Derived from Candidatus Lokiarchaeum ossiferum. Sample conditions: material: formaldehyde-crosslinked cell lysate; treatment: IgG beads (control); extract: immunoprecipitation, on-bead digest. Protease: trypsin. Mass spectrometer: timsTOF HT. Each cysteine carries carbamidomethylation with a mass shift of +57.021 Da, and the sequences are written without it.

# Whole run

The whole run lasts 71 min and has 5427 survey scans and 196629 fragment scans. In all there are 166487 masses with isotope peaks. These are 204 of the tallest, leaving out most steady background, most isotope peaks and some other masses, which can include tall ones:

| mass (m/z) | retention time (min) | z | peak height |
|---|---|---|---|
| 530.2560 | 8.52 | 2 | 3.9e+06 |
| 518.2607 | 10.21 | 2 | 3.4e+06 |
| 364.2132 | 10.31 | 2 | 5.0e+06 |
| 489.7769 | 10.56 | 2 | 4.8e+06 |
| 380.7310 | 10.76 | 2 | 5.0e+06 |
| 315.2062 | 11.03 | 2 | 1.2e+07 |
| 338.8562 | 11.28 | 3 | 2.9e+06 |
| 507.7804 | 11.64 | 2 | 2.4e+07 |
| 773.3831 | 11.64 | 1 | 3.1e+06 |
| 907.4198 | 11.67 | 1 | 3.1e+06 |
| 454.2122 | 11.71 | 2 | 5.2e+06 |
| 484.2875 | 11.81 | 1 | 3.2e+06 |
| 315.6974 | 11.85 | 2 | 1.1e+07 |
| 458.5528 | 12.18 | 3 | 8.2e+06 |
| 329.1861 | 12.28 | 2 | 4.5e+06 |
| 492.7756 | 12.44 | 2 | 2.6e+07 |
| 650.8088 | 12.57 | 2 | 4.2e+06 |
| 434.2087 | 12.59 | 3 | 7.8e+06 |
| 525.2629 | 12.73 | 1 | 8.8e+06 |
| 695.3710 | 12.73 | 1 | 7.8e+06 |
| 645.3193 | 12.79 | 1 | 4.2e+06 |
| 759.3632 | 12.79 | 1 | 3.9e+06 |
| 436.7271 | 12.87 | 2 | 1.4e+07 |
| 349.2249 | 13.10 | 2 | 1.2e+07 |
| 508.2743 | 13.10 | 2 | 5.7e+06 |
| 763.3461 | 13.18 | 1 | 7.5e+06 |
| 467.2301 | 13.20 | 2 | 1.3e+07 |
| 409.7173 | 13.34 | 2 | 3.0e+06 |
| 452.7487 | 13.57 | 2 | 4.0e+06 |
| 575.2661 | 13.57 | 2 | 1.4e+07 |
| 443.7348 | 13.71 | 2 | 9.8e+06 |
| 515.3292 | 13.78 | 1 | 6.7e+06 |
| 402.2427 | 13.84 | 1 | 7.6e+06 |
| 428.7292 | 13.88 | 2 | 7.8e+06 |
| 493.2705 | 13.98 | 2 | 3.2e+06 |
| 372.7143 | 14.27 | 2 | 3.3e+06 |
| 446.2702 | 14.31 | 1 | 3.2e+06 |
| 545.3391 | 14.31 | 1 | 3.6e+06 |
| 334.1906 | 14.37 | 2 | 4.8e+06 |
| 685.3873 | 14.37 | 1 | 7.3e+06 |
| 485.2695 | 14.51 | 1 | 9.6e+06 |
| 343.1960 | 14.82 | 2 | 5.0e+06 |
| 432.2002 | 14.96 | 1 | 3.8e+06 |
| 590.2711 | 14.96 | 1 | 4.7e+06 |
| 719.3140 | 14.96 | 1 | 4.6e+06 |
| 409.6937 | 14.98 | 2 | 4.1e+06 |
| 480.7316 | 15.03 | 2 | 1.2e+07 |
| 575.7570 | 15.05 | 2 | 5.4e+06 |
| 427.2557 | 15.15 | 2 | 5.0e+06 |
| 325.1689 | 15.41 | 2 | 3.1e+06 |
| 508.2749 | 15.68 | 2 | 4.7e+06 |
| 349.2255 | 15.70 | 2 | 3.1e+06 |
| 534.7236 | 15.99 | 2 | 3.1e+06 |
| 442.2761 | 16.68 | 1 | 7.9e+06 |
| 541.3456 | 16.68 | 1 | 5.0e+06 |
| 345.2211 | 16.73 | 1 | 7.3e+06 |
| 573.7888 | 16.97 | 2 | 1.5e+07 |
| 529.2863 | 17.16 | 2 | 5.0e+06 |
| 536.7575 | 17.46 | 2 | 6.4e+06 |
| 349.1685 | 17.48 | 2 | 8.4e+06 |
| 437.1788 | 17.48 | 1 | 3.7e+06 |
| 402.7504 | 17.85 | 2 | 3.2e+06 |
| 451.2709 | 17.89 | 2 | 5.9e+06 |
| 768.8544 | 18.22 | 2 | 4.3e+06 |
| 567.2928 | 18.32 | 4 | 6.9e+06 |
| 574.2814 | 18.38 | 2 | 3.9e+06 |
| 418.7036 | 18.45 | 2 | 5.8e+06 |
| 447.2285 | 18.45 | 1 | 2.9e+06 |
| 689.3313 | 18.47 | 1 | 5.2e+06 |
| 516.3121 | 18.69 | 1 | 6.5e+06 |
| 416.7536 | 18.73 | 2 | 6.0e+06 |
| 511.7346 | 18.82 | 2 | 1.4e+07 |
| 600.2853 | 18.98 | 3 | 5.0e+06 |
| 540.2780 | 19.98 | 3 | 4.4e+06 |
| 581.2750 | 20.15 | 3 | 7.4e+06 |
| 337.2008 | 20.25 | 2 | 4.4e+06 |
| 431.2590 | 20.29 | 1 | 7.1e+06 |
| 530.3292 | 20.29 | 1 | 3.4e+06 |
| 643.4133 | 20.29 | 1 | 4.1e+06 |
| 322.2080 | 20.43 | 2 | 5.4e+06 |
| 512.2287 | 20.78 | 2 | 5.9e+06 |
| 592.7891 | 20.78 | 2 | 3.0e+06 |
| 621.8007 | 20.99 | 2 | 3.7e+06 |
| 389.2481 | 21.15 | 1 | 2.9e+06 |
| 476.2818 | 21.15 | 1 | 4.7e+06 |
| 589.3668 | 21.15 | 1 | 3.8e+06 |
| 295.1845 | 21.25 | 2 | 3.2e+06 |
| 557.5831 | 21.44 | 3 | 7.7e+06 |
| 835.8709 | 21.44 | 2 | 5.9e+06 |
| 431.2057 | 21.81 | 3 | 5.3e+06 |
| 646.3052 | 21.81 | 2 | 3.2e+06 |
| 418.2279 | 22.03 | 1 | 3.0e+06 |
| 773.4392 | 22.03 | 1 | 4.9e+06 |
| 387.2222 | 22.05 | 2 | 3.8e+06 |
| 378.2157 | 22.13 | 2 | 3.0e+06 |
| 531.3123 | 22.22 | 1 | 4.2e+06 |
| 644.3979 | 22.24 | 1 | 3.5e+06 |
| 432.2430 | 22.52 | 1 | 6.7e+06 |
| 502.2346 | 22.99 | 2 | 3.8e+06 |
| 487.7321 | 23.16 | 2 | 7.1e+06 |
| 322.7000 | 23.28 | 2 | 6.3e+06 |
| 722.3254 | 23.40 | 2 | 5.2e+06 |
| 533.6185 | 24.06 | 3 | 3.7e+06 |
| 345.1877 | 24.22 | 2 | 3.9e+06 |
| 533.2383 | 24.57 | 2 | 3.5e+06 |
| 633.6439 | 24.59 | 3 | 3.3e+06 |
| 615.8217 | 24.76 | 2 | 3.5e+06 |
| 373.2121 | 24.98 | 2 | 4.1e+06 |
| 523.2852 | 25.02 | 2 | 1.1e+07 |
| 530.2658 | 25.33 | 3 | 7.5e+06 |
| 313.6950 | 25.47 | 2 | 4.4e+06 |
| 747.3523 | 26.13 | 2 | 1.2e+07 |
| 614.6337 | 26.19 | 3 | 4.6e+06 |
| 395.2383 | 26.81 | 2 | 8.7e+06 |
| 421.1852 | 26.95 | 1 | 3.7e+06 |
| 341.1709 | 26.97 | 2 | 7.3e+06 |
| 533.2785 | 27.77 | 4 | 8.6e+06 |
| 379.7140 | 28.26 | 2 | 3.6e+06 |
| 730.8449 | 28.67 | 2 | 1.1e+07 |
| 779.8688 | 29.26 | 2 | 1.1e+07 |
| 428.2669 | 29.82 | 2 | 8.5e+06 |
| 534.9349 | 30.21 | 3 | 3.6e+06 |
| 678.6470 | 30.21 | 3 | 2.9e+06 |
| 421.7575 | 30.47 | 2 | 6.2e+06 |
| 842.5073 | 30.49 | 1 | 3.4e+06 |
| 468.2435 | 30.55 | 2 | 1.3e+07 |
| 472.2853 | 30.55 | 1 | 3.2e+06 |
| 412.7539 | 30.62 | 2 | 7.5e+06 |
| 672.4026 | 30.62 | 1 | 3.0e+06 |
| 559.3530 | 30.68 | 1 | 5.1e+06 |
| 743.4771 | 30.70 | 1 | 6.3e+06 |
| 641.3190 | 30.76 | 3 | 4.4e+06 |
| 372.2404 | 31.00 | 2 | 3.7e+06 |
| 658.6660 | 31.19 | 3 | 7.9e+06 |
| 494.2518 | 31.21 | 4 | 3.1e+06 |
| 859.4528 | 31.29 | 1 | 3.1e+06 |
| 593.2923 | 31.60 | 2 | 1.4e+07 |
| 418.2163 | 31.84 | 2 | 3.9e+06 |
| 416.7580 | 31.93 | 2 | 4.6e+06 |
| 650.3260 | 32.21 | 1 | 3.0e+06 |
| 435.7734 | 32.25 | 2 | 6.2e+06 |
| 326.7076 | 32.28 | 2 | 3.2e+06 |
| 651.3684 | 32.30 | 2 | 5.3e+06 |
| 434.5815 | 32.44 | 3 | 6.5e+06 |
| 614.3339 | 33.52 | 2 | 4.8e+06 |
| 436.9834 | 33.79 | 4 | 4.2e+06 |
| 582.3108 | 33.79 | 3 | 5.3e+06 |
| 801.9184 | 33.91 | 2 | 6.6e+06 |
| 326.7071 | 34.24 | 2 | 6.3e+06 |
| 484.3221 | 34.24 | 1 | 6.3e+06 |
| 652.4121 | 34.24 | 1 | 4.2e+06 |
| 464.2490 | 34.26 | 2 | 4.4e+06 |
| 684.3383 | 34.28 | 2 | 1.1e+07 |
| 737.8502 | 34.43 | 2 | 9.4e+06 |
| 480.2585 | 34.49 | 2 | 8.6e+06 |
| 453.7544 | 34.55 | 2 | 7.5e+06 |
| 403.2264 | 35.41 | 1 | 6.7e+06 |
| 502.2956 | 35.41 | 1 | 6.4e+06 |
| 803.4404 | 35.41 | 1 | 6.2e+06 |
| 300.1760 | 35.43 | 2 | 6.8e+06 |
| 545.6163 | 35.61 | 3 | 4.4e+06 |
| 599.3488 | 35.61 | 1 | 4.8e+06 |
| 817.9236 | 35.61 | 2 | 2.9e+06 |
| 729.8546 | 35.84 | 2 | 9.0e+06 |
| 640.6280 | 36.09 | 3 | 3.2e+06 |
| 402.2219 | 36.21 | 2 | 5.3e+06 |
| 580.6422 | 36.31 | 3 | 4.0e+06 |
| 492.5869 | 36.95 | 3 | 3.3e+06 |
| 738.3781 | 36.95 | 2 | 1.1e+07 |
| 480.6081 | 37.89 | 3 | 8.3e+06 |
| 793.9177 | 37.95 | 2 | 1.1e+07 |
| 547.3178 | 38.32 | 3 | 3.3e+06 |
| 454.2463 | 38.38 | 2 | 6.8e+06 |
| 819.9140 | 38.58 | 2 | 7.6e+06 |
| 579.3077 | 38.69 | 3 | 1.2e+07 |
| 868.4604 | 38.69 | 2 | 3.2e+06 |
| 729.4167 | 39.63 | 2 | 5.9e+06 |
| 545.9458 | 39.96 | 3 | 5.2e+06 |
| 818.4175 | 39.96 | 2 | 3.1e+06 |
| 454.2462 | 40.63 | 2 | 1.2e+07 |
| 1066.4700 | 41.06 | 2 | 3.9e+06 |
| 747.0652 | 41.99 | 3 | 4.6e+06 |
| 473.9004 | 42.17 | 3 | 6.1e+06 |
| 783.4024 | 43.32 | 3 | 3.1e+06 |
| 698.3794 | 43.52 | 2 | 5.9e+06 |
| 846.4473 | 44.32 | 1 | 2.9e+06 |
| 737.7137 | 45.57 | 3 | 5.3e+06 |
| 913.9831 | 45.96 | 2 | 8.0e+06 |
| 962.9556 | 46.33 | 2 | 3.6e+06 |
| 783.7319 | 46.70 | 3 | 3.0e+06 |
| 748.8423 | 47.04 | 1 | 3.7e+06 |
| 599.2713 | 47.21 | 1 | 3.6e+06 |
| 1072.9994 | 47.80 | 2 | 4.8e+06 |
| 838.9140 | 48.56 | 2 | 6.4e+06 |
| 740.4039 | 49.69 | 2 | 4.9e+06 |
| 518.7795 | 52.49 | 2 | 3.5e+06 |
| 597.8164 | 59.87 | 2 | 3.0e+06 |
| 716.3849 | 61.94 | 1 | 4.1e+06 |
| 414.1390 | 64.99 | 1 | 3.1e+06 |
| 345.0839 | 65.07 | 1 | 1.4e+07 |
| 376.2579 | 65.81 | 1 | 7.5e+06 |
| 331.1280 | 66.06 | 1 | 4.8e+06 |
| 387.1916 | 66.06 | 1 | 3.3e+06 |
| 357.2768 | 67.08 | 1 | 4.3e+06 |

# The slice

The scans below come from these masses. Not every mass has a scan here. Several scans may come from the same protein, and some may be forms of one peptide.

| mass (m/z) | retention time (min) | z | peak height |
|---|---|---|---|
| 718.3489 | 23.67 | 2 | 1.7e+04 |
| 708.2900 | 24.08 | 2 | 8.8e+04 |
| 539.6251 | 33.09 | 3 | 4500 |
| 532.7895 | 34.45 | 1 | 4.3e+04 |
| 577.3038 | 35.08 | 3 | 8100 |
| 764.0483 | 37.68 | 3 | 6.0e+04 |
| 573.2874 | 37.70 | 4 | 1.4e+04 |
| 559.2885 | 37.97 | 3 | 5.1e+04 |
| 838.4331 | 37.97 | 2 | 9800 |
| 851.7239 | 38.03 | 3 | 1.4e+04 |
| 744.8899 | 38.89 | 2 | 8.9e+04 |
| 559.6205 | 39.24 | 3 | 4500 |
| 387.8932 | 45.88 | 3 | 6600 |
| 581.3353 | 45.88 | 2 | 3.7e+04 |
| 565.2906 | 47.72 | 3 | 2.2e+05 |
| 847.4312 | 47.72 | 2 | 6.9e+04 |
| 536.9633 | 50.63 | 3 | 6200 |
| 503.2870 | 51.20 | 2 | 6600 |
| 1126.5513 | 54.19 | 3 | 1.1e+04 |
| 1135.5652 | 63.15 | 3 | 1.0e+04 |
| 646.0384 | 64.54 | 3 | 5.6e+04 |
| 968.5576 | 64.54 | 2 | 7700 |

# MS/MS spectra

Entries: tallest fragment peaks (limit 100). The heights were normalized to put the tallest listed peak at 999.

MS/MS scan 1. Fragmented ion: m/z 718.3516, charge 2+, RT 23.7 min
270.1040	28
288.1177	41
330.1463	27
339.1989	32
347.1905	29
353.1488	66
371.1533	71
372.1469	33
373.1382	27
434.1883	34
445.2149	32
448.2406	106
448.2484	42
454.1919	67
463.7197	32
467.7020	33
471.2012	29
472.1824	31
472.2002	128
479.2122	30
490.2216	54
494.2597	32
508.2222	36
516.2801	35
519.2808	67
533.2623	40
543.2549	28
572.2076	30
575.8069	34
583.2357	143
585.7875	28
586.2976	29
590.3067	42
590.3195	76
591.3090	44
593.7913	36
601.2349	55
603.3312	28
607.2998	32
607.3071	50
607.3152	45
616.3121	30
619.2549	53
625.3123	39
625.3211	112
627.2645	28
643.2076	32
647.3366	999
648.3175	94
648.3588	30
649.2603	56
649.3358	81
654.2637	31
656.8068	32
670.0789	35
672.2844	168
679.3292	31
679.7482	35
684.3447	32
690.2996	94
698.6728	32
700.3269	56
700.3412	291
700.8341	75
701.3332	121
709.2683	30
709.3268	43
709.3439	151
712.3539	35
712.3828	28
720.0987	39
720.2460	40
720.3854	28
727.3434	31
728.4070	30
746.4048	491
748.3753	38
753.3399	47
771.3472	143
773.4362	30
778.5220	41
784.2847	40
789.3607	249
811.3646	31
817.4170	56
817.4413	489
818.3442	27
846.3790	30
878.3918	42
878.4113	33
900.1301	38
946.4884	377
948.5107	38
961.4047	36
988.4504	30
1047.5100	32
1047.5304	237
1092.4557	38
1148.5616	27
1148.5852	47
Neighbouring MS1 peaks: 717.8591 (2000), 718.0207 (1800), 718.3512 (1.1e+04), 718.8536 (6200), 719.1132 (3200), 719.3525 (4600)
Peak identities:
- b3-H2O, 270.10
- b3, 288.12
- y3, 347.19
- b4-H2O, 371.15
- y4, 448.24
- b5-H2O, 472.20
- b5, 490.22
- y5, 519.28
- y6, 590.32
- b6-H2O, 601.23
- y13-H2O 2+, 616.31
- b6, 619.25
- y13 2+, 625.32
- y7, 647.34
- b7-H2O, 672.28
- b7, 690.30
- prec-H2O 2+, 709.34
- y8-H2O, 728.41
- y8, 746.40
- b8-H2O, 771.35
- b8, 789.36
- y9, 817.44
- b9, 846.38
- y10, 946.49
- b11, 988.45
- y11, 1047.53
- y12, 1148.59
Ranked matches:
- GETTTEAVGAATAEK [0.75]

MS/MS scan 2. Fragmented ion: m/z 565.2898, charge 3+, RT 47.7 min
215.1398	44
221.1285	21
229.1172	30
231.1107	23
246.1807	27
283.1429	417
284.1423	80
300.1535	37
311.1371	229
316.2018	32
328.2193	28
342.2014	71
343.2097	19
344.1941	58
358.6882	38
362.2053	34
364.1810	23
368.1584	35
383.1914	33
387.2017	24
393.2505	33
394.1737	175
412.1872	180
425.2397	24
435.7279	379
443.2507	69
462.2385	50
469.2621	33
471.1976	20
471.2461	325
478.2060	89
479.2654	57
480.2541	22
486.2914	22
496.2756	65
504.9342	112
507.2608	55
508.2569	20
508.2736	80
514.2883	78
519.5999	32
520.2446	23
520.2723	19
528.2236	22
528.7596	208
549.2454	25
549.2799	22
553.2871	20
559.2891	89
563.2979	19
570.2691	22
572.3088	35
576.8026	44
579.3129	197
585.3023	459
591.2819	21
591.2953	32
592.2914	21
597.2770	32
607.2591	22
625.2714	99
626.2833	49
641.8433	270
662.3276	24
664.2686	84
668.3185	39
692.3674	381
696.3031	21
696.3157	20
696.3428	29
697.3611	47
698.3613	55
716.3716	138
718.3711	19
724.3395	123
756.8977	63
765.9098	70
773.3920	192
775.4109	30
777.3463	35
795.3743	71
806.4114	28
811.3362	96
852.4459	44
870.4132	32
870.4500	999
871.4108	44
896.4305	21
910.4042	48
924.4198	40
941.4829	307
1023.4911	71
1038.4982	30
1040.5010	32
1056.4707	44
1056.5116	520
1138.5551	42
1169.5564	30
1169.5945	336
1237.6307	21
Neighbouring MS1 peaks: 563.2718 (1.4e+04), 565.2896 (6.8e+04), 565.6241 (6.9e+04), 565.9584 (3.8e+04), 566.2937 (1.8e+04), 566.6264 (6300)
Peak identities:
- int. TI, 215.14
- int. ID, 229.12
- y2, 246.18
- a2, 283.14
- int. IDA, 300.15
- b2, 311.14
- int. IID, 342.20
- int. FTI-H2O, 344.19
- y6 2+, 358.69
- int. FTI, 362.21
- y7 2+, 387.20
- y3, 393.25
- b3-H2O, 394.17
- b3, 412.19
- y8 2+, 435.73
- int. TIID, 443.25
- y9-H2O 2+, 462.24
- int. HADF, 471.20
- y9 2+, 471.25
- int. PGHAD, 478.21
- b4-H2O, 507.26
- y4, 508.27
- y10-NH3 2+, 520.24
- y10 2+, 528.76
- b10-H2O 2+, 549.28
- prec-H2O 3+, 559.29
- y5, 579.31
- y11 2+, 585.30
- int. PGHADF, 625.27
- y12 2+, 641.84
- y13 2+, 692.37
- y6-H2O, 698.36
- y6, 716.37
- y14-H2O 2+, 756.90
- y14 2+, 765.91
- y7, 773.39
- b7-H2O, 806.41
- y8-H2O, 852.45
- y8, 870.45
- y9, 941.48
- y10-H2O, 1038.50
- y10, 1056.51
- y11, 1169.59
Ranked matches:
- YFTIIDAPGHADFVK [0.99]
From: Elongation factor 1-alpha (tuf, A0ABY6HQ50)

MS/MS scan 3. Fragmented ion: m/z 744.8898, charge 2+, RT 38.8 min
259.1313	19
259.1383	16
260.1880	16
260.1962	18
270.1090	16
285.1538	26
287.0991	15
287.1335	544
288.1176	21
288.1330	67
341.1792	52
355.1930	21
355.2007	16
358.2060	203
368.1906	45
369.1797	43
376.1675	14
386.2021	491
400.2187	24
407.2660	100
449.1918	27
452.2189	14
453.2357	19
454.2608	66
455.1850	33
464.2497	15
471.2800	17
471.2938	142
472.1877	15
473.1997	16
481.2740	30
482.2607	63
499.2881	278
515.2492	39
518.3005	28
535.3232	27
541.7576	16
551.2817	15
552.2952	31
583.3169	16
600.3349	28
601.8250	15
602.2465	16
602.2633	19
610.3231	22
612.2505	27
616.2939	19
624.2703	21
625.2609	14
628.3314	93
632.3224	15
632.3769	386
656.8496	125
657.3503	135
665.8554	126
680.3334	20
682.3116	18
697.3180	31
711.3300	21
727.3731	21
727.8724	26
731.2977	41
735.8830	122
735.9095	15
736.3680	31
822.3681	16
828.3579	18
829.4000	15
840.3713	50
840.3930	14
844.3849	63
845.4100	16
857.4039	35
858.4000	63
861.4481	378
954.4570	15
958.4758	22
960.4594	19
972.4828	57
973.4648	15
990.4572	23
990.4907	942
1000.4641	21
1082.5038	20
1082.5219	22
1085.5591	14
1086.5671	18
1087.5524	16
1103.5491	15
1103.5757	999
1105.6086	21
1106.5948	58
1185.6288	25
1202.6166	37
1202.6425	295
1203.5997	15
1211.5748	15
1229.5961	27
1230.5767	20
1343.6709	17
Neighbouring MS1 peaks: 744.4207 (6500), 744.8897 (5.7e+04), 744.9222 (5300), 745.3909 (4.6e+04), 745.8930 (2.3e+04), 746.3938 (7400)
Peak identities:
- a3, 259.14
- y2, 260.20
- b3-NH3, 270.11
- int. GQV, 285.15
- b3, 287.13
- a4, 358.21
- b4-H2O, 368.19
- b4-NH3, 369.18
- b4, 386.20
- y3, 407.27
- a5, 471.29
- b5-H2O, 481.27
- b5-NH3, 482.26
- b5, 499.29
- y4-NH3, 518.30
- y4, 535.32
- y9 2+, 552.30
- a6, 600.33
- y10 2+, 601.83
- b6-H2O, 610.32
- b6, 628.33
- y5, 632.38
- y11-H2O 2+, 656.85
- y11-H2O 2+ isotope, 657.35
- y11 2+, 665.86
- prec-H2O 2+, 735.88
- b8-NH3, 840.37
- b8, 857.40
- y7, 861.45
- b9, 954.46
- y8-H2O, 972.48
- y8-NH3, 973.46
- y8, 990.49
- b10, 1082.50
- y9-H2O, 1085.56
- y9-H2O isotope, 1086.57
- y9, 1103.58
- y10, 1202.64
- b11-H2O, 1211.57
Ranked matches:
- TGQVIEDNPQFLK [0.99]
From: Elongation factor 1-alpha (tuf, A0ABY6HQ50)

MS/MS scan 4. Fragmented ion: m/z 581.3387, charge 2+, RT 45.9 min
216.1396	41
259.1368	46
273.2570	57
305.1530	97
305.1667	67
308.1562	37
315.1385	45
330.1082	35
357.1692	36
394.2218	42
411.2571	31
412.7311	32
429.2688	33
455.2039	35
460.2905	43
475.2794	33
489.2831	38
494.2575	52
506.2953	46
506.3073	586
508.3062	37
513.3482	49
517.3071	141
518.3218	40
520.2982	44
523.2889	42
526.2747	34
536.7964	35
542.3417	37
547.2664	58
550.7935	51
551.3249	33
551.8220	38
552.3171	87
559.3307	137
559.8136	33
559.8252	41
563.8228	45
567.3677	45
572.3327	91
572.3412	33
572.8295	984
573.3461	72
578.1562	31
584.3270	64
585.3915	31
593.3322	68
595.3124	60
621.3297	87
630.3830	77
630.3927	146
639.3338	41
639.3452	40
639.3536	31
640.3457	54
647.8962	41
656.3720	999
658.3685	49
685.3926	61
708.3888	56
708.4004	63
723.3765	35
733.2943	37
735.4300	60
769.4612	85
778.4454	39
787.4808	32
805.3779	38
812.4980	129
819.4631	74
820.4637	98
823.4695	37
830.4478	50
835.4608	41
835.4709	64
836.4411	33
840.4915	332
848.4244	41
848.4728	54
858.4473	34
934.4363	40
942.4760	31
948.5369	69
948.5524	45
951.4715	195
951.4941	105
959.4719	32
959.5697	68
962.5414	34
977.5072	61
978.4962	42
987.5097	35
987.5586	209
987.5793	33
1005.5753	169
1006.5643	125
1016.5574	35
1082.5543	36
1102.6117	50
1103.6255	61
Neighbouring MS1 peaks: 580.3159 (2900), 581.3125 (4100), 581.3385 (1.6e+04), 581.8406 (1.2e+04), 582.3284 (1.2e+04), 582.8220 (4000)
Peak identities:
- y2-NH3, 305.17
- y4-NH3, 489.28
- y4, 506.31
- prec-H2O 2+, 572.33
- prec-NH3 2+, 572.83
- y5, 621.33
- b6-NH3, 639.35
- b6, 656.37
- b7, 769.46
- a8, 812.50
- b8-NH3, 823.47
- y7, 835.47
- b8, 840.49
- y8, 948.55
- a9, 959.57
- b9, 987.56
- y9, 1005.58
Ranked matches:
- RGITIDLAFR [0.99]
From: Elongation factor 1-alpha (tuf, A0ABY6HQ50)

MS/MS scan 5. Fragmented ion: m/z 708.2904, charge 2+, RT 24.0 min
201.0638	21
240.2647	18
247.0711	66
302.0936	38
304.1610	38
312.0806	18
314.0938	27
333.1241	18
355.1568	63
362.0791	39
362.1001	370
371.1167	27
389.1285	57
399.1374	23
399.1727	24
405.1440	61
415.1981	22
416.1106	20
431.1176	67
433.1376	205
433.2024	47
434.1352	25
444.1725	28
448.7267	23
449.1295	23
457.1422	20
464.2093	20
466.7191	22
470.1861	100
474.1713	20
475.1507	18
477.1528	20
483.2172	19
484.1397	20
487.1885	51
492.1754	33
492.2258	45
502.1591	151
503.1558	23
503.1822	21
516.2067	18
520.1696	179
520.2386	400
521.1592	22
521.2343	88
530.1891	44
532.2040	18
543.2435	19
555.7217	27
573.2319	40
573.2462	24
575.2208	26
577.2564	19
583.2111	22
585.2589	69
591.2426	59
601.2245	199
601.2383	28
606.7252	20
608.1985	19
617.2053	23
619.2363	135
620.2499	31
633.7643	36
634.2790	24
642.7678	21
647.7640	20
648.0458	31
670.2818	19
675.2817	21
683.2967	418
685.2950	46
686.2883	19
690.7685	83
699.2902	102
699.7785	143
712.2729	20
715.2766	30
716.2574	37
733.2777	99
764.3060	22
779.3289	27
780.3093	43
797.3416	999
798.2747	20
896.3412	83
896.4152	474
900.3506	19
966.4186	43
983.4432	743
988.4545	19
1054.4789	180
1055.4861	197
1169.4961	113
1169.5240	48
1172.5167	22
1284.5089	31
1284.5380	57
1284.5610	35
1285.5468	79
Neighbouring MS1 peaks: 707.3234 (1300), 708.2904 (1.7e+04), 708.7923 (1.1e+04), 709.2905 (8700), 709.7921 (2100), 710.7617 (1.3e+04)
Peak identities:
- b2, 247.07
- y2, 304.16
- b3, 362.10
- int. DDAS, 389.13
- y6 2+, 399.17
- a4, 405.14
- y3-H2O, 415.20
- b4, 433.14
- y3, 433.20
- int. SVNY, 464.21
- y8-H2O 2+, 483.22
- a5, 492.18
- y8 2+, 492.23
- b5-H2O, 502.16
- b5, 520.17
- y4, 520.24
- y10 2+, 585.26
- a6, 591.24
- b6-H2O, 601.22
- b6, 619.24
- y11-H2O 2+, 633.76
- y11 2+, 642.77
- y5, 683.30
- prec-H2O 2+, 699.29
- prec-NH3 2+, 699.78
- b7-H2O, 715.28
- b7-NH3, 716.26
- b7, 733.28
- y6-H2O, 779.33
- y6-NH3, 780.31
- y6, 797.34
- b8, 896.34
- y7, 896.42
- y8-NH3, 966.42
- y8, 983.44
- y9, 1054.48
- y9 isotope, 1055.49
- y10, 1169.50
- y11, 1284.54
- y11 isotope, 1285.55
Ranked matches:
- MDDASVNYSEER [0.99]
From: Elongation factor 1-alpha (tuf, A0ABY6HQ50)

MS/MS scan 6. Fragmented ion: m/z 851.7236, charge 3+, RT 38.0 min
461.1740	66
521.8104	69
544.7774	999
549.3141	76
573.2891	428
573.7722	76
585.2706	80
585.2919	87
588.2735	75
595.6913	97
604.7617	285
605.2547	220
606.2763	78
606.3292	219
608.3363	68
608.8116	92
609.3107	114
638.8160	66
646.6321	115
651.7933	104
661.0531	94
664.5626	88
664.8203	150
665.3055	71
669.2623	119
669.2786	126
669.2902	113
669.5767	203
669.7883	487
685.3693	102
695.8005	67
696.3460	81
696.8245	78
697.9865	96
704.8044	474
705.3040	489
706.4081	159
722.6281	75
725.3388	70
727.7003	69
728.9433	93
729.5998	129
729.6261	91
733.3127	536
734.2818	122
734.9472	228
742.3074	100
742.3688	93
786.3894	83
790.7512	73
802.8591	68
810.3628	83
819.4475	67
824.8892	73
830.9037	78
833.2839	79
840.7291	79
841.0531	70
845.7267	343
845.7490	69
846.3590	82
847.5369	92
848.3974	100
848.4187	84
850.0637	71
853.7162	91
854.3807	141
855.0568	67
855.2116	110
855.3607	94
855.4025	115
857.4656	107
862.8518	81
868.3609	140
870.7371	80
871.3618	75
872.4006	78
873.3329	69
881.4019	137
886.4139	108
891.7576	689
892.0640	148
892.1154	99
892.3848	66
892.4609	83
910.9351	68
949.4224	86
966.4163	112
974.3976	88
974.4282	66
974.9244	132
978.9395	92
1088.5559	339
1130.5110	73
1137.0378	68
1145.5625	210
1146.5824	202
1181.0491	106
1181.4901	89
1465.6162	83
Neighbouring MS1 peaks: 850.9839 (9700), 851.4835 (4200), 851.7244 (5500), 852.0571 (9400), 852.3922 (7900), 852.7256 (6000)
Peak identities:
- y10 2+, 544.78
- y4, 549.31
- y11 2+, 573.29
- b10 2+, 604.76
- y5, 606.33
- y12 2+, 608.81
- y12 2+ isotope, 609.31
- y13-NH3 2+, 664.82
- b11 2+, 669.28
- b12-H2O 2+, 695.80
- b12 2+, 704.80
- b12 2+ isotope, 705.30
- b13 2+, 733.31
- b15 2+, 810.36
- y7, 819.45
- prec-H2O 3+, 845.73
- b8, 949.42
- b18 2+, 974.43
- b18 2+ isotope, 974.92
- y10, 1088.56
- y11, 1145.56
- b13, 1465.62
Ranked matches:
- SIEMHHE[+14.0157]AMQEAGPGDNVGFNIR [0.20]
- SIE[+14.0157]MHHEAMQEAGPGDNVGFNIR [0.15]
The site of the modification is ambiguous.
From: Elongation factor 1-alpha (tuf, A0ABY6HQ50), if the peptide is right

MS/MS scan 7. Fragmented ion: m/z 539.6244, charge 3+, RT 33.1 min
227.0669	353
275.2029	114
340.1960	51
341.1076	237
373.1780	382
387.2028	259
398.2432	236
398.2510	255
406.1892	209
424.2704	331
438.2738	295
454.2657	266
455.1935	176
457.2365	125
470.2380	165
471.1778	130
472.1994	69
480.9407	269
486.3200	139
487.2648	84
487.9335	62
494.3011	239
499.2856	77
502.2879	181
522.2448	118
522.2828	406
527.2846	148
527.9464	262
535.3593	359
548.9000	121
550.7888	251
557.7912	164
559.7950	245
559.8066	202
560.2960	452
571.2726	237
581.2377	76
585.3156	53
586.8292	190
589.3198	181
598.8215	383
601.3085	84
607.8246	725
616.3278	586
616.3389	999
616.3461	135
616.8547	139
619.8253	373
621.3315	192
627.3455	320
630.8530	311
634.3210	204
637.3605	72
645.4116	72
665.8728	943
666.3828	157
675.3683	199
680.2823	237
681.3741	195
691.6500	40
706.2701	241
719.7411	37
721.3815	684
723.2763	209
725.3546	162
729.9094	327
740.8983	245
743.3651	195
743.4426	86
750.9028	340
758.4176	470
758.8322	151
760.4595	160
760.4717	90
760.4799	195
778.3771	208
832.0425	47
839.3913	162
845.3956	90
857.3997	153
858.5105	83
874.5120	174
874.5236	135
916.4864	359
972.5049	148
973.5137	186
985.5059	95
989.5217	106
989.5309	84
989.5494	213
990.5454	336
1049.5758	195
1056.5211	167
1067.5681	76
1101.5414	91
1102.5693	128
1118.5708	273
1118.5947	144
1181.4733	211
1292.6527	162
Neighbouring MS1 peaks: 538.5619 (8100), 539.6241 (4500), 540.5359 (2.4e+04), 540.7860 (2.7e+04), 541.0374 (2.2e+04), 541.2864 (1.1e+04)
Relative to scan 3, the neutral mass is about 128.09 Da heavier. Recurring here: that scan's b5 and b8. Moved by the same mass, divided by the ion's charge: scan 3's y3 to 535.36 (y4 here), y5 to 760.47 (y6 here), y7 to 989.55 (y8 here), y8 to 1118.59 (y9 here), y9 2+ to 616.34 (y10 2+ here).
Peak identities:
- y2, 275.20
- int. GQVI, 398.24
- b5, 499.29
- y4, 535.36
- y9-H2O 2+, 550.79
- y9 2+, 559.80
- y10-NH3 2+, 607.82
- y10 2+, 616.34
- y11 2+, 665.87
- y12-NH3 2+, 721.38
- b7-H2O, 725.35
- y12 2+, 729.91
- b7, 743.37
- y6-NH3, 743.44
- y13 2+, 758.42
- y6, 760.47
- b8-H2O, 839.39
- b8, 857.40
- y7, 874.51
- y8-NH3, 972.50
- y8, 989.55
- y9-NH3, 1101.54
- y9, 1118.59
Ranked matches:
- TGQVIEDNPQFLKK [0.99]
From: Elongation factor 1-alpha (tuf, A0ABY6HQ50)

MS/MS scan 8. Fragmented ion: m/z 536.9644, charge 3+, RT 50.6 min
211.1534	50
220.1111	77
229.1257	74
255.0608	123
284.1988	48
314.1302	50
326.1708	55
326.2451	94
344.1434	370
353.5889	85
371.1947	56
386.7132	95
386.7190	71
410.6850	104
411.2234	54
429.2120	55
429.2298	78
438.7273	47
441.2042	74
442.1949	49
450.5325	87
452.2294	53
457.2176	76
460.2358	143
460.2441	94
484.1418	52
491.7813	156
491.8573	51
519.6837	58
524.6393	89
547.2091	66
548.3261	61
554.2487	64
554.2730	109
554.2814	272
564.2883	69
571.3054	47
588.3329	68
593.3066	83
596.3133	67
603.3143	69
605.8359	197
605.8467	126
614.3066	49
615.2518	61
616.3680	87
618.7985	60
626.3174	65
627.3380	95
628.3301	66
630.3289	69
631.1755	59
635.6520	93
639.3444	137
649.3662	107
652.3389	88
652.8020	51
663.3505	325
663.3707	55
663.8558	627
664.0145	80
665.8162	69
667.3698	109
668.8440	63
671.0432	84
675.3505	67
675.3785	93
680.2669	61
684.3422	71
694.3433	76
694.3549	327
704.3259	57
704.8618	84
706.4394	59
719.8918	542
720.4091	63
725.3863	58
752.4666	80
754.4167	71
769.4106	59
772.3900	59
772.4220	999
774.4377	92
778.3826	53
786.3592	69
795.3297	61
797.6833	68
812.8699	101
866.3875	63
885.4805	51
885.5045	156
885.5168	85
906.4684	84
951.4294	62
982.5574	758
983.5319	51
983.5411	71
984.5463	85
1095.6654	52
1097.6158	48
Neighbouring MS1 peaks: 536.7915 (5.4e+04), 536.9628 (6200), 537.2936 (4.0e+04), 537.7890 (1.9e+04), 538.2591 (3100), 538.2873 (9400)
Peak identities:
- b3, 284.20
- int. DLP, 326.17
- int. LDD, 344.14
- y7 2+, 386.71
- y4, 460.24
- y9 2+, 491.78
- y10 2+, 548.33
- y5-NH3, 571.31
- y5, 588.33
- y11 2+, 605.84
- int. PSKPTD, 626.32
- b6, 627.34
- y12 2+, 663.35
- y6, 675.38
- y13 2+, 719.89
- y7-H2O, 754.42
- y7, 772.42
- y8, 885.50
- y9, 982.56
Ranked matches:
- GILDDLPIPSKPTDK [0.99]
From: Elongation factor 1-alpha (tuf, A0ABY6HQ50)

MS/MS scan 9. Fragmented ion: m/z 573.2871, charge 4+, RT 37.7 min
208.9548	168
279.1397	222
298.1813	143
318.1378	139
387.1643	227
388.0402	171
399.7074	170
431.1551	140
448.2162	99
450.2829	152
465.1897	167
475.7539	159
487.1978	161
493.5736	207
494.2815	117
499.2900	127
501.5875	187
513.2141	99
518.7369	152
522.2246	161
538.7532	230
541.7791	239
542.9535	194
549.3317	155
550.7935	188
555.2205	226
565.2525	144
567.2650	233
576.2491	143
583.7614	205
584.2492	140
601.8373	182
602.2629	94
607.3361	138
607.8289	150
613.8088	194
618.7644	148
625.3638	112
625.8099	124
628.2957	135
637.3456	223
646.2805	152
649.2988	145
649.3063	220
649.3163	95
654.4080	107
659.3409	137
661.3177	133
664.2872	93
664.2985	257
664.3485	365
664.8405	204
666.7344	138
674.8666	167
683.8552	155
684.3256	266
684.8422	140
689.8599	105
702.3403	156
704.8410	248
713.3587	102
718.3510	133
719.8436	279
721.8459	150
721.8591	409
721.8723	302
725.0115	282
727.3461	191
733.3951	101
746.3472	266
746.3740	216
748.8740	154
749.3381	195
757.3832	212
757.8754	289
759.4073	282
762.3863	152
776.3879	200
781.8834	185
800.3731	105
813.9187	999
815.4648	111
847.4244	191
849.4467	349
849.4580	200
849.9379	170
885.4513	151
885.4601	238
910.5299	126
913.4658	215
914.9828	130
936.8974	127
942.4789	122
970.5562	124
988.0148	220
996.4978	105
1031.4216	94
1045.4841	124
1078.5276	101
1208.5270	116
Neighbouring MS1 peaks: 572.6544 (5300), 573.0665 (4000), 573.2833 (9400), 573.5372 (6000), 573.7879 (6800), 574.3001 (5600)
Peak identities:
- y7-NH3 2+, 399.71
- b4, 465.19
- b5, 522.22
- y15 3+, 542.95
- y5, 549.33
- y11 2+, 607.34
- b7-H2O, 646.28
- b7, 664.30
- y12 2+, 664.35
- y13-NH3 2+, 713.36
- y13 2+, 721.86
- y14-NH3 2+, 748.87
- y14 2+, 757.38
- y15 2+, 813.92
- y16 2+, 849.45
- y18 2+, 913.47
Ranked matches:
- TSEFGAAIADNGQGREHAFLAK [0.90]
From: Elongation factor 1-alpha (tuf, A0ABY6HQ50)

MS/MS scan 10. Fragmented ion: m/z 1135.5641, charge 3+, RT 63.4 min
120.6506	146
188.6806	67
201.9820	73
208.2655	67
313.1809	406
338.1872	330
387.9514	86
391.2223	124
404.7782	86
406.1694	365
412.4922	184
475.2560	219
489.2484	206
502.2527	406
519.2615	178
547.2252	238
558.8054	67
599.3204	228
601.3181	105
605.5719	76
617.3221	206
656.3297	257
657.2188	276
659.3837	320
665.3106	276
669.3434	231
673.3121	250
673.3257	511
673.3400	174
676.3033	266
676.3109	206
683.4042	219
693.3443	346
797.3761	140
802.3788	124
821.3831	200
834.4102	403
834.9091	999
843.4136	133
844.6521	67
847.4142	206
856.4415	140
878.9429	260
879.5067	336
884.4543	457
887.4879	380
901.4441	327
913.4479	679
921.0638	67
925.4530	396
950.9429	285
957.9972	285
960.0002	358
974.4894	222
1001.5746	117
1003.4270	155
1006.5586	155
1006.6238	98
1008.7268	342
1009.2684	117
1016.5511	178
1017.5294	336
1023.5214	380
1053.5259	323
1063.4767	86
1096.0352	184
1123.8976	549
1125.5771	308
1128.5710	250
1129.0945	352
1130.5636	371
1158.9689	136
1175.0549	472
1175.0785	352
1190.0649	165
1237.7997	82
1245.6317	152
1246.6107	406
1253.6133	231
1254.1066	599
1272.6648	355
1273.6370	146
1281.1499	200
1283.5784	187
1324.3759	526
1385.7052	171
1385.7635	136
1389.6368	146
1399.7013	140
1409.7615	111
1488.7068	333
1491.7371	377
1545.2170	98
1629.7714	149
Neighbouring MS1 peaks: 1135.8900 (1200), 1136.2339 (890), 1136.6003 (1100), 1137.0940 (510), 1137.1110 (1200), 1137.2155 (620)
Peak identities:
- b3, 313.18
- y4, 489.25
- b6-H2O, 673.33
- y6, 673.34
- y7, 802.38
- b15-NH3 2+, 834.41
- y8, 901.44
- b17-NH3 2+, 913.45
- y10, 1128.57
- y12-NH3, 1283.58
- b12, 1389.64
- y13, 1399.70
- b13, 1488.71
- b30 2+, 1629.77
Ranked matches:
- [+43.0058]-IVGYNTEADVHFVPVSAYVGDNLVEPSPNMK [0.40]
From: Elongation factor 1-alpha (tuf, A0ABY6HQ50), if the peptide is right

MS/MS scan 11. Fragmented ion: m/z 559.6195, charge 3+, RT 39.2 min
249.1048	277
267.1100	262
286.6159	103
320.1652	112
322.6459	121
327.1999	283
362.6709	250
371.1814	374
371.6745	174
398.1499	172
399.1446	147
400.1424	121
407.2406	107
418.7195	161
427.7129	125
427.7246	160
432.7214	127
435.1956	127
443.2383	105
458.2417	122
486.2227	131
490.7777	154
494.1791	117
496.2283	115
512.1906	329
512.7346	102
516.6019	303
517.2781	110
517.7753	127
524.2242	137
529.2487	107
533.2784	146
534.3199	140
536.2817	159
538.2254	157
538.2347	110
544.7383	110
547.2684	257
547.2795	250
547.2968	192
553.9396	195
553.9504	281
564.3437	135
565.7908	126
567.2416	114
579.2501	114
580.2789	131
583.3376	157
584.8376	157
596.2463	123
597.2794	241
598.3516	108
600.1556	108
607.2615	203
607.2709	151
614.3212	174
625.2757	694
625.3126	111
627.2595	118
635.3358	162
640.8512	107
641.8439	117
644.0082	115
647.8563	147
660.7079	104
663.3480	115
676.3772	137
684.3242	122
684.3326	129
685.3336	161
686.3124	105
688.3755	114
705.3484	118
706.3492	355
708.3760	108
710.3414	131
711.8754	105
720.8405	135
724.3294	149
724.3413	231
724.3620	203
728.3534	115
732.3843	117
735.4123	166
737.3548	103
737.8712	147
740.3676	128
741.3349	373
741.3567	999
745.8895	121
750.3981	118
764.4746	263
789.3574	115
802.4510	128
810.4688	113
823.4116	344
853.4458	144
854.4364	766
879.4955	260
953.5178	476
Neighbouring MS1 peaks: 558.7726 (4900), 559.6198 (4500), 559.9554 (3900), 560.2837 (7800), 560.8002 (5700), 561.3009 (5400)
Peak identities:
- b2, 267.11
- int. NLV, 327.20
- b6 2+, 362.67
- y7 2+, 371.18
- b3, 398.15
- int. VIGH, 407.24
- y8-H2O 2+, 418.72
- y8 2+, 427.72
- int. MNLV, 458.24
- b4-H2O, 494.18
- b4, 512.19
- y14 3+, 516.60
- y10-H2O 2+, 517.78
- y5, 547.27
- prec-NH3 3+, 553.94
- b10 2+, 565.79
- y11 2+, 583.34
- a5, 597.28
- b5-H2O, 607.26
- b5, 625.28
- y6, 684.33
- y7-NH3, 724.33
- b6, 724.34
- b13-H2O 2+, 728.35
- b13 2+, 737.35
- y7, 741.36
- b7, 823.41
- y8, 854.44
- y9, 953.52
Ranked matches:
- EHMNLVVIGHIDN[+0.9840]GK [0.90]
From: Elongation factor 1-alpha (tuf, A0ABY6HQ50)

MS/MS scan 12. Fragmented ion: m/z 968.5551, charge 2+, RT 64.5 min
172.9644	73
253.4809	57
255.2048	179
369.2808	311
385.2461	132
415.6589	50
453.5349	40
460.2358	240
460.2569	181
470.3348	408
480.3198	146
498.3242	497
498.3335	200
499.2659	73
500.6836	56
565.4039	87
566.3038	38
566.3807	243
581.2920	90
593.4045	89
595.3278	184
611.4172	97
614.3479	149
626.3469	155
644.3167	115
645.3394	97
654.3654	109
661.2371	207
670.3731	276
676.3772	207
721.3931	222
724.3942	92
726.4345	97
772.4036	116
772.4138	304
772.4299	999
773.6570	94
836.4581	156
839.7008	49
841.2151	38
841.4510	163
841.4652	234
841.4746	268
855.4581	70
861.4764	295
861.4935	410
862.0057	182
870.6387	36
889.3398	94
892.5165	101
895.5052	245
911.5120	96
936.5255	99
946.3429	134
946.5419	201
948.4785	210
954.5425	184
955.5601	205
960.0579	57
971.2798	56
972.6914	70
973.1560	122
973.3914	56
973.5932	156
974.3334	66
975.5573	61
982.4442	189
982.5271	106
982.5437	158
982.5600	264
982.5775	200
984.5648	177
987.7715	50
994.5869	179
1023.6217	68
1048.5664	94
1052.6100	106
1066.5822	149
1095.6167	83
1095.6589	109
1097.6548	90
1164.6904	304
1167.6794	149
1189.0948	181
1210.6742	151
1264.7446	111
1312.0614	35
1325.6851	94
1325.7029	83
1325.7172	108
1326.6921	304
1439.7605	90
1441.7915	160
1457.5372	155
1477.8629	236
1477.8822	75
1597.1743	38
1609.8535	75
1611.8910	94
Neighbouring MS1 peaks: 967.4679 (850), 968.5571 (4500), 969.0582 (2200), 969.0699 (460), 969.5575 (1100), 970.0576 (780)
Against scan 8, this peptide measures about 327.22 Da heavier. Recurring here: that scan's y4, y7 and y9. Moved by the same mass: that scan's b3 to 611.42 (b6 here), b6 to 954.54 (b9 here).
Peak identities:
- b4, 385.25
- y4, 460.24
- a5, 470.33
- b5-H2O, 480.32
- b5, 498.32
- b6-H2O, 593.40
- b6, 611.42
- b7, 726.43
- y7, 772.41
- b8, 841.47
- y16 2+, 861.49
- b17 2+, 895.51
- b9-H2O, 936.53
- b9, 954.54
- prec-NH3 2+, 960.06
- y9, 982.56
- y10, 1095.66
- b11, 1164.69
- y11, 1210.67
- y12, 1325.70
Ranked matches:
- TLLGILDDLPIPSKPTDK [0.99]
From: Elongation factor 1-alpha (tuf, A0ABY6HQ50)

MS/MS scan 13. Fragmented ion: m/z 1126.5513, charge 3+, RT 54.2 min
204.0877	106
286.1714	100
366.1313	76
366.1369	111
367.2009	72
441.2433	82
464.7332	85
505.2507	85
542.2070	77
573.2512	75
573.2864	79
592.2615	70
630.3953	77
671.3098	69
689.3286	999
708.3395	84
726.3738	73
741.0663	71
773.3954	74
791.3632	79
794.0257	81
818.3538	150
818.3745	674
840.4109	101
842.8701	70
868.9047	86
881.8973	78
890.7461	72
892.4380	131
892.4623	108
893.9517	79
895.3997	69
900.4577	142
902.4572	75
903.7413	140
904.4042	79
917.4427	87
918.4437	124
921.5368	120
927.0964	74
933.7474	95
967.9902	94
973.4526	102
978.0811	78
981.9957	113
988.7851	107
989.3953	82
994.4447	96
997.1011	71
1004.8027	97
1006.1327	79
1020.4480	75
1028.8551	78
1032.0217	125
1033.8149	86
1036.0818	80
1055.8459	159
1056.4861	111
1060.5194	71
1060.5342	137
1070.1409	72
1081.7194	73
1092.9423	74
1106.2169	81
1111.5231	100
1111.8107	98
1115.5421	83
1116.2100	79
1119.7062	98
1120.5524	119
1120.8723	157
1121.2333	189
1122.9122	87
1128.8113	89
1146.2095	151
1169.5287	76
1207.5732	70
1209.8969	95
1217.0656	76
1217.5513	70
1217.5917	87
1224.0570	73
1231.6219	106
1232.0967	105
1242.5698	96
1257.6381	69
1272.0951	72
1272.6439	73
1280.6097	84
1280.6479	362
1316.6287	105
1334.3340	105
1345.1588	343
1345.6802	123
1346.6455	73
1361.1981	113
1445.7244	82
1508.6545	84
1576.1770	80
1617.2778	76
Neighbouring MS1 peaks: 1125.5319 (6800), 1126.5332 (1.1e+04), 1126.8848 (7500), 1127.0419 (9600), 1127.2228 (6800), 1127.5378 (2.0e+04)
Peak identities:
- y4, 505.25
- y6-H2O, 671.31
- y6, 689.33
- y13 2+, 708.34
- y7, 818.37
- y16 2+, 868.90
- b17 2+, 900.46
- y8, 917.44
- y17 2+, 918.44
- b18-NH3 2+, 973.45
- b18 2+, 982.00
- prec-H2O 3+, 1120.55
- prec-NH3 3+, 1120.87
- y11-NH3, 1242.57
- b24 2+, 1280.65
- y12, 1316.63
- b25 2+, 1345.16
- b12, 1346.65
- b13, 1445.72
Ranked matches:
- IVGYNTEADVHFVPVSAYVGDNLVEPSPNM[+15.9949]K [0.90]
From: Elongation factor 1-alpha (tuf, A0ABY6HQ50)

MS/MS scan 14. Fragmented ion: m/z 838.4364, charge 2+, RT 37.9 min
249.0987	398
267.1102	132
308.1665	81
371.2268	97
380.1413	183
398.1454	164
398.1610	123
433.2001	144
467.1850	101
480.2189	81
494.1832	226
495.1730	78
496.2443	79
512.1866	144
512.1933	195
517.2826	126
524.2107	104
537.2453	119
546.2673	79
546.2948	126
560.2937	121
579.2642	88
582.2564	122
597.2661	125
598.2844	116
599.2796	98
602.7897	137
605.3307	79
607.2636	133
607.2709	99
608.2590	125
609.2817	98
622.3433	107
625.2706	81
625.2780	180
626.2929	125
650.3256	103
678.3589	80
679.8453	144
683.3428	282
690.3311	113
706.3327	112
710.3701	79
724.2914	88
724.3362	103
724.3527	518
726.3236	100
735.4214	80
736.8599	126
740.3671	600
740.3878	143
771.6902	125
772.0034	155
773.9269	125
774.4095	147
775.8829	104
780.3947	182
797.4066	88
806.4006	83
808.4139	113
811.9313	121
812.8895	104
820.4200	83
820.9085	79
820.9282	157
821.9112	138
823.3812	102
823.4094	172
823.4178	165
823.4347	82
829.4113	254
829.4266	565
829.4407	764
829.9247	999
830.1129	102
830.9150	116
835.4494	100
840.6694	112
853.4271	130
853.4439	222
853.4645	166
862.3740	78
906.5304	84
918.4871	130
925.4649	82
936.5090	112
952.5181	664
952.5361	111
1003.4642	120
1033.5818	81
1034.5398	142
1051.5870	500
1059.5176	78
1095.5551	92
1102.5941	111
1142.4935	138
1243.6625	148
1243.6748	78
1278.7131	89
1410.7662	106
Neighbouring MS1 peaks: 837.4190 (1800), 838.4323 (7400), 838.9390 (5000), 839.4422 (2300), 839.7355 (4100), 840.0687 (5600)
Relative to scan 11, the neutral mass is about 0.98 Da lighter. Shared peaks include scan 11's b2, b3, b4, b5, b6 and b7. Moved by the same mass, divided by the ion's charge: that scan's b13 2+ to 736.86, y5 to 546.29, y6 to 683.34, y7 to 740.37, y8 to 853.44.
Peak identities:
- b2-H2O, 249.10
- b2, 267.11
- b3-H2O, 380.14
- b3, 398.15
- y4, 433.20
- int. HIDN, 480.22
- b4-H2O, 494.18
- b4-NH3, 495.17
- b4, 512.19
- y5, 546.29
- b5-H2O, 607.26
- b5-NH3, 608.26
- b11 2+, 622.34
- b5, 625.28
- b12 2+, 679.85
- y6, 683.34
- b6-H2O, 706.33
- b6, 724.35
- b13 2+, 736.86
- y7, 740.37
- y14 2+, 773.93
- b7-NH3, 806.40
- b7, 823.41
- prec-H2O 2+, 829.43
- prec-NH3 2+, 829.92
- y8-H2O, 835.45
- y8, 853.44
- b8-H2O, 918.49
- b8, 936.51
- y9, 952.52
- y10-H2O, 1033.58
- y10, 1051.59
- b11, 1243.66
- y12, 1278.71
Ranked matches:
- EHMNLVVIGHIDNGK [0.99]
From: Elongation factor 1-alpha (tuf, A0ABY6HQ50)

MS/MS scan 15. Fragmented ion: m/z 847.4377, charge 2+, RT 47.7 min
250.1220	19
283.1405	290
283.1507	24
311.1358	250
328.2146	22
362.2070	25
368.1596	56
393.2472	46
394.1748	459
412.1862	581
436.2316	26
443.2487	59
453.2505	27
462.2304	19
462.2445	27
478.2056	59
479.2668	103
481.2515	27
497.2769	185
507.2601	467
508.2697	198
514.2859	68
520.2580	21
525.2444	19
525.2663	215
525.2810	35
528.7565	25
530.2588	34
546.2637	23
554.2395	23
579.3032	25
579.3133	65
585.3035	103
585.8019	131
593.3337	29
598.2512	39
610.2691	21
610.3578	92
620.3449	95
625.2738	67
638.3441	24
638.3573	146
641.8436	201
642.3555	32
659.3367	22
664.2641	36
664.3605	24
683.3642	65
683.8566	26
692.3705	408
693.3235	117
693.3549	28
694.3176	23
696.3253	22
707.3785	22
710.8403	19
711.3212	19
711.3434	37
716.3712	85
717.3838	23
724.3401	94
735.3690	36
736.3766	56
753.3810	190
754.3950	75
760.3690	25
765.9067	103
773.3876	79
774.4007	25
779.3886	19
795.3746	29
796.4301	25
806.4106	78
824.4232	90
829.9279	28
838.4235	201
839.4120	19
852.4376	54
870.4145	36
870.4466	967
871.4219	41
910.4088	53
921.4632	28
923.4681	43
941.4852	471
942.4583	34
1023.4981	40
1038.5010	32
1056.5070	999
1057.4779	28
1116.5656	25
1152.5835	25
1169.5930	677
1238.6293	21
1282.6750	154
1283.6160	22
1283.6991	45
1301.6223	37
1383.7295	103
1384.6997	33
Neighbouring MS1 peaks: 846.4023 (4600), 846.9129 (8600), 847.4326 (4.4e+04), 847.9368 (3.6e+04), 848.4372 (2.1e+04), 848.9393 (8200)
Same neutral mass as scan 2, in a different charge state and at about the same time. Recurring here: scan 2's y9, y10, y10 2+, y11, y11 2+, y12 2+, y13 2+ and y14 2+.
Peak identities:
- a2, 283.14
- b2, 311.14
- int. FTI, 362.21
- y3, 393.25
- b3-H2O, 394.17
- b3, 412.19
- int. TIID, 443.25
- y9-H2O 2+, 462.24
- int. PGHAD, 478.21
- a4, 497.28
- b4-H2O, 507.26
- y4, 508.27
- b4, 525.27
- y10 2+, 528.76
- y5, 579.31
- y11 2+, 585.30
- y11 2+ isotope, 585.80
- a5, 610.36
- b5-H2O, 620.34
- int. PGHADF, 625.27
- b5, 638.36
- y12 2+, 641.84
- y13-H2O 2+, 683.36
- y13-NH3 2+, 683.86
- y13 2+, 692.37
- y6, 716.37
- b6-H2O, 735.37
- b6, 753.38
- y14 2+, 765.91
- y7, 773.39
- b7-H2O, 806.41
- b7, 824.42
- prec-H2O 2+, 838.42
- y8-H2O, 852.44
- y8, 870.45
- b8, 921.46
- y9-H2O, 923.47
- y9, 941.49
- y10-H2O, 1038.50
- y10, 1056.51
- y11-NH3, 1152.58
- y11, 1169.59
- y12, 1282.68
- b12-H2O, 1283.62
- b12, 1301.62
- y13, 1383.73
Ranked matches:
- YFTIIDAPGHADFVK [0.99]
From: Elongation factor 1-alpha (tuf, A0ABY6HQ50)

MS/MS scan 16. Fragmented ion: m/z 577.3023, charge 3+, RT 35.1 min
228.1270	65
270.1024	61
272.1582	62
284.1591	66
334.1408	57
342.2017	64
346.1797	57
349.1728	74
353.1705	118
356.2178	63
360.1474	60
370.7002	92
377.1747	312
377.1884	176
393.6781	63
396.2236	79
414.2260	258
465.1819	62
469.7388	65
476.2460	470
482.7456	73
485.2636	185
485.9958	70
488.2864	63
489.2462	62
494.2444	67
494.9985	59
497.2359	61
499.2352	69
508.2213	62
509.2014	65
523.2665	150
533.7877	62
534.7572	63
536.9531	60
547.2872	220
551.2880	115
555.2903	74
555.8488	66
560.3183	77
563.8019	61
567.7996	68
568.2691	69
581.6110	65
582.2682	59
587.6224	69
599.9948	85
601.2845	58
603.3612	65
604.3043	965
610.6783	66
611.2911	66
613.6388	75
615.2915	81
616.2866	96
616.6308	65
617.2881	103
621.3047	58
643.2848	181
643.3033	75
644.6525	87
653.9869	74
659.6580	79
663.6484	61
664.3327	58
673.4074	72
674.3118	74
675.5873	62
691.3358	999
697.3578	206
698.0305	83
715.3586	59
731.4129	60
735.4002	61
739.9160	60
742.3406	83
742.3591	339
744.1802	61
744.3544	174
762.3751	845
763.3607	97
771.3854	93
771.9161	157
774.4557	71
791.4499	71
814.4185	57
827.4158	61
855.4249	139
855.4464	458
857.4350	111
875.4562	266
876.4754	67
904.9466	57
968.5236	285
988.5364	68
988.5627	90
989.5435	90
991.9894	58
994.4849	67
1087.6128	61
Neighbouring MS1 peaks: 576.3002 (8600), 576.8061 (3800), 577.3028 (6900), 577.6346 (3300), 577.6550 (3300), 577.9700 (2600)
Peak identities:
- int. IAS, 272.16
- b3-H2O, 284.16
- y3-NH3, 360.15
- y3, 377.17
- y4, 476.25
- y5, 547.29
- b11 2+, 563.80
- y6, 604.30
- a6, 615.29
- b6, 643.28
- y7-NH3, 674.31
- y7, 691.34
- b7, 742.36
- y8-H2O, 744.35
- y8, 762.38
- b8, 855.45
- y9-H2O, 857.44
- y9, 875.46
- b9, 968.52
- y10, 988.54
- y11, 1087.61
Ranked matches:
- STLM[+15.9949]GHVLIASGAVSDR [0.98]
From: Elongation factor 1-alpha (tuf, A0ABY6HQ50)

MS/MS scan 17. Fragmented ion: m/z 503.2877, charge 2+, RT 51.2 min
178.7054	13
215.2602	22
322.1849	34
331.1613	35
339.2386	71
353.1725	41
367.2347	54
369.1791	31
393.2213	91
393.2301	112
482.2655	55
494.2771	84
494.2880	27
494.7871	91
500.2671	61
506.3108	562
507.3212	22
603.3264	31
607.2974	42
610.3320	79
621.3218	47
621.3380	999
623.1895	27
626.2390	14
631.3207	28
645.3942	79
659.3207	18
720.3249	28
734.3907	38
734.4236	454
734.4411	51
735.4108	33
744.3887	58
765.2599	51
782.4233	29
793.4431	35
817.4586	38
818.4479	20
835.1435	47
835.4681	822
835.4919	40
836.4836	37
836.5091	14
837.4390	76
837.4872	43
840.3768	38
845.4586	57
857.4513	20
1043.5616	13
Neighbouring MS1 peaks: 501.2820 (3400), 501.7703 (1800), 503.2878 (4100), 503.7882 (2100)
Compared with scan 4, this peptide measures about 156.10 Da lighter. The peaks in common include scan 4's y4, y5 and y7. Shifted by that mass: that scan's b6 to 500.27 (b5 here).
Peak identities:
- y2, 322.18
- b4-H2O, 367.23
- y3, 393.22
- b5-H2O, 482.27
- prec-H2O 2+, 494.29
- b5, 500.27
- y4, 506.31
- y5-H2O, 603.33
- y5, 621.34
- y6, 734.42
- y7-H2O, 817.46
- y7-NH3, 818.45
- y7, 835.47
Ranked matches:
- GITIDLAFR [0.99]
From: Elongation factor 1-alpha (tuf, A0ABY6HQ50)

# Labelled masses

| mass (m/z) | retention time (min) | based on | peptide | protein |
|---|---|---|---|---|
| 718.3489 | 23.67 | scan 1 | GETTTEAVGAATAEK (uncertain) | - |
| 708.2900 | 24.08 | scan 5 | MDDASVNYSEER | tuf |
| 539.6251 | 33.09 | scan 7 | TGQVIEDNPQFLKK | tuf |
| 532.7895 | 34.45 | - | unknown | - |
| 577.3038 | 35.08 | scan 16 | STLM[+15.9949]GHVLIASGAVSDR | tuf |
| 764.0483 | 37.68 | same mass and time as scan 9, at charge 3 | TSEFGAAIADNGQGREHAFLAK | tuf |
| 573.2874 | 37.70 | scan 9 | TSEFGAAIADNGQGREHAFLAK | tuf |
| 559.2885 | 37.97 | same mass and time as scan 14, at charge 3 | EHMNLVVIGHIDNGK | tuf |
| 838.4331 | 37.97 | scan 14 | EHMNLVVIGHIDNGK | tuf |
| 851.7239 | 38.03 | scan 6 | SIEMHHE[+14.0157]AMQEAGPGDNVGFNIR (only a guess) | tuf, if the peptide is right |
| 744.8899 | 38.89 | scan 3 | TGQVIEDNPQFLK | tuf |
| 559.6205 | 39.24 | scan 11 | EHMNLVVIGHIDN[+0.9840]GK | tuf |
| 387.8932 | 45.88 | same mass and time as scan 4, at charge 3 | RGITIDLAFR | tuf |
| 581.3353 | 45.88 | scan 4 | RGITIDLAFR | tuf |
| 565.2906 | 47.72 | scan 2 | YFTIIDAPGHADFVK | tuf |
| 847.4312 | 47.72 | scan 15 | YFTIIDAPGHADFVK | tuf |
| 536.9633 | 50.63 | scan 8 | GILDDLPIPSKPTDK | tuf |
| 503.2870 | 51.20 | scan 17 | GITIDLAFR | tuf |
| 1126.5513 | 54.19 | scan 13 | IVGYNTEADVHFVPVSAYVGDNLVEPSPNM[+15.9949]K | tuf |
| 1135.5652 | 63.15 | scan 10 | [+43.0058]-IVGYNTEADVHFVPVSAYVGDNLVEPSPNMK (only a guess) | tuf, if the peptide is right |
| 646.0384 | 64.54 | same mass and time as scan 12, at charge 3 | TLLGILDDLPIPSKPTDK | tuf |
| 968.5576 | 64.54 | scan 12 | TLLGILDDLPIPSKPTDK | tuf |

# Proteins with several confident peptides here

- Scans 2, 3, 4, 5, 7, 8, 9, 11, 12, 13, 14, 15, 16 and 17: 12 peptides of Elongation factor 1-alpha (tuf, A0ABY6HQ50). These scans cover residues 6-37, 69-78, 86-100, 120-141, 155-166, 180-210, 216-233 and 374-387 of its 443 residues. Scans 6 and 10 may belong here too.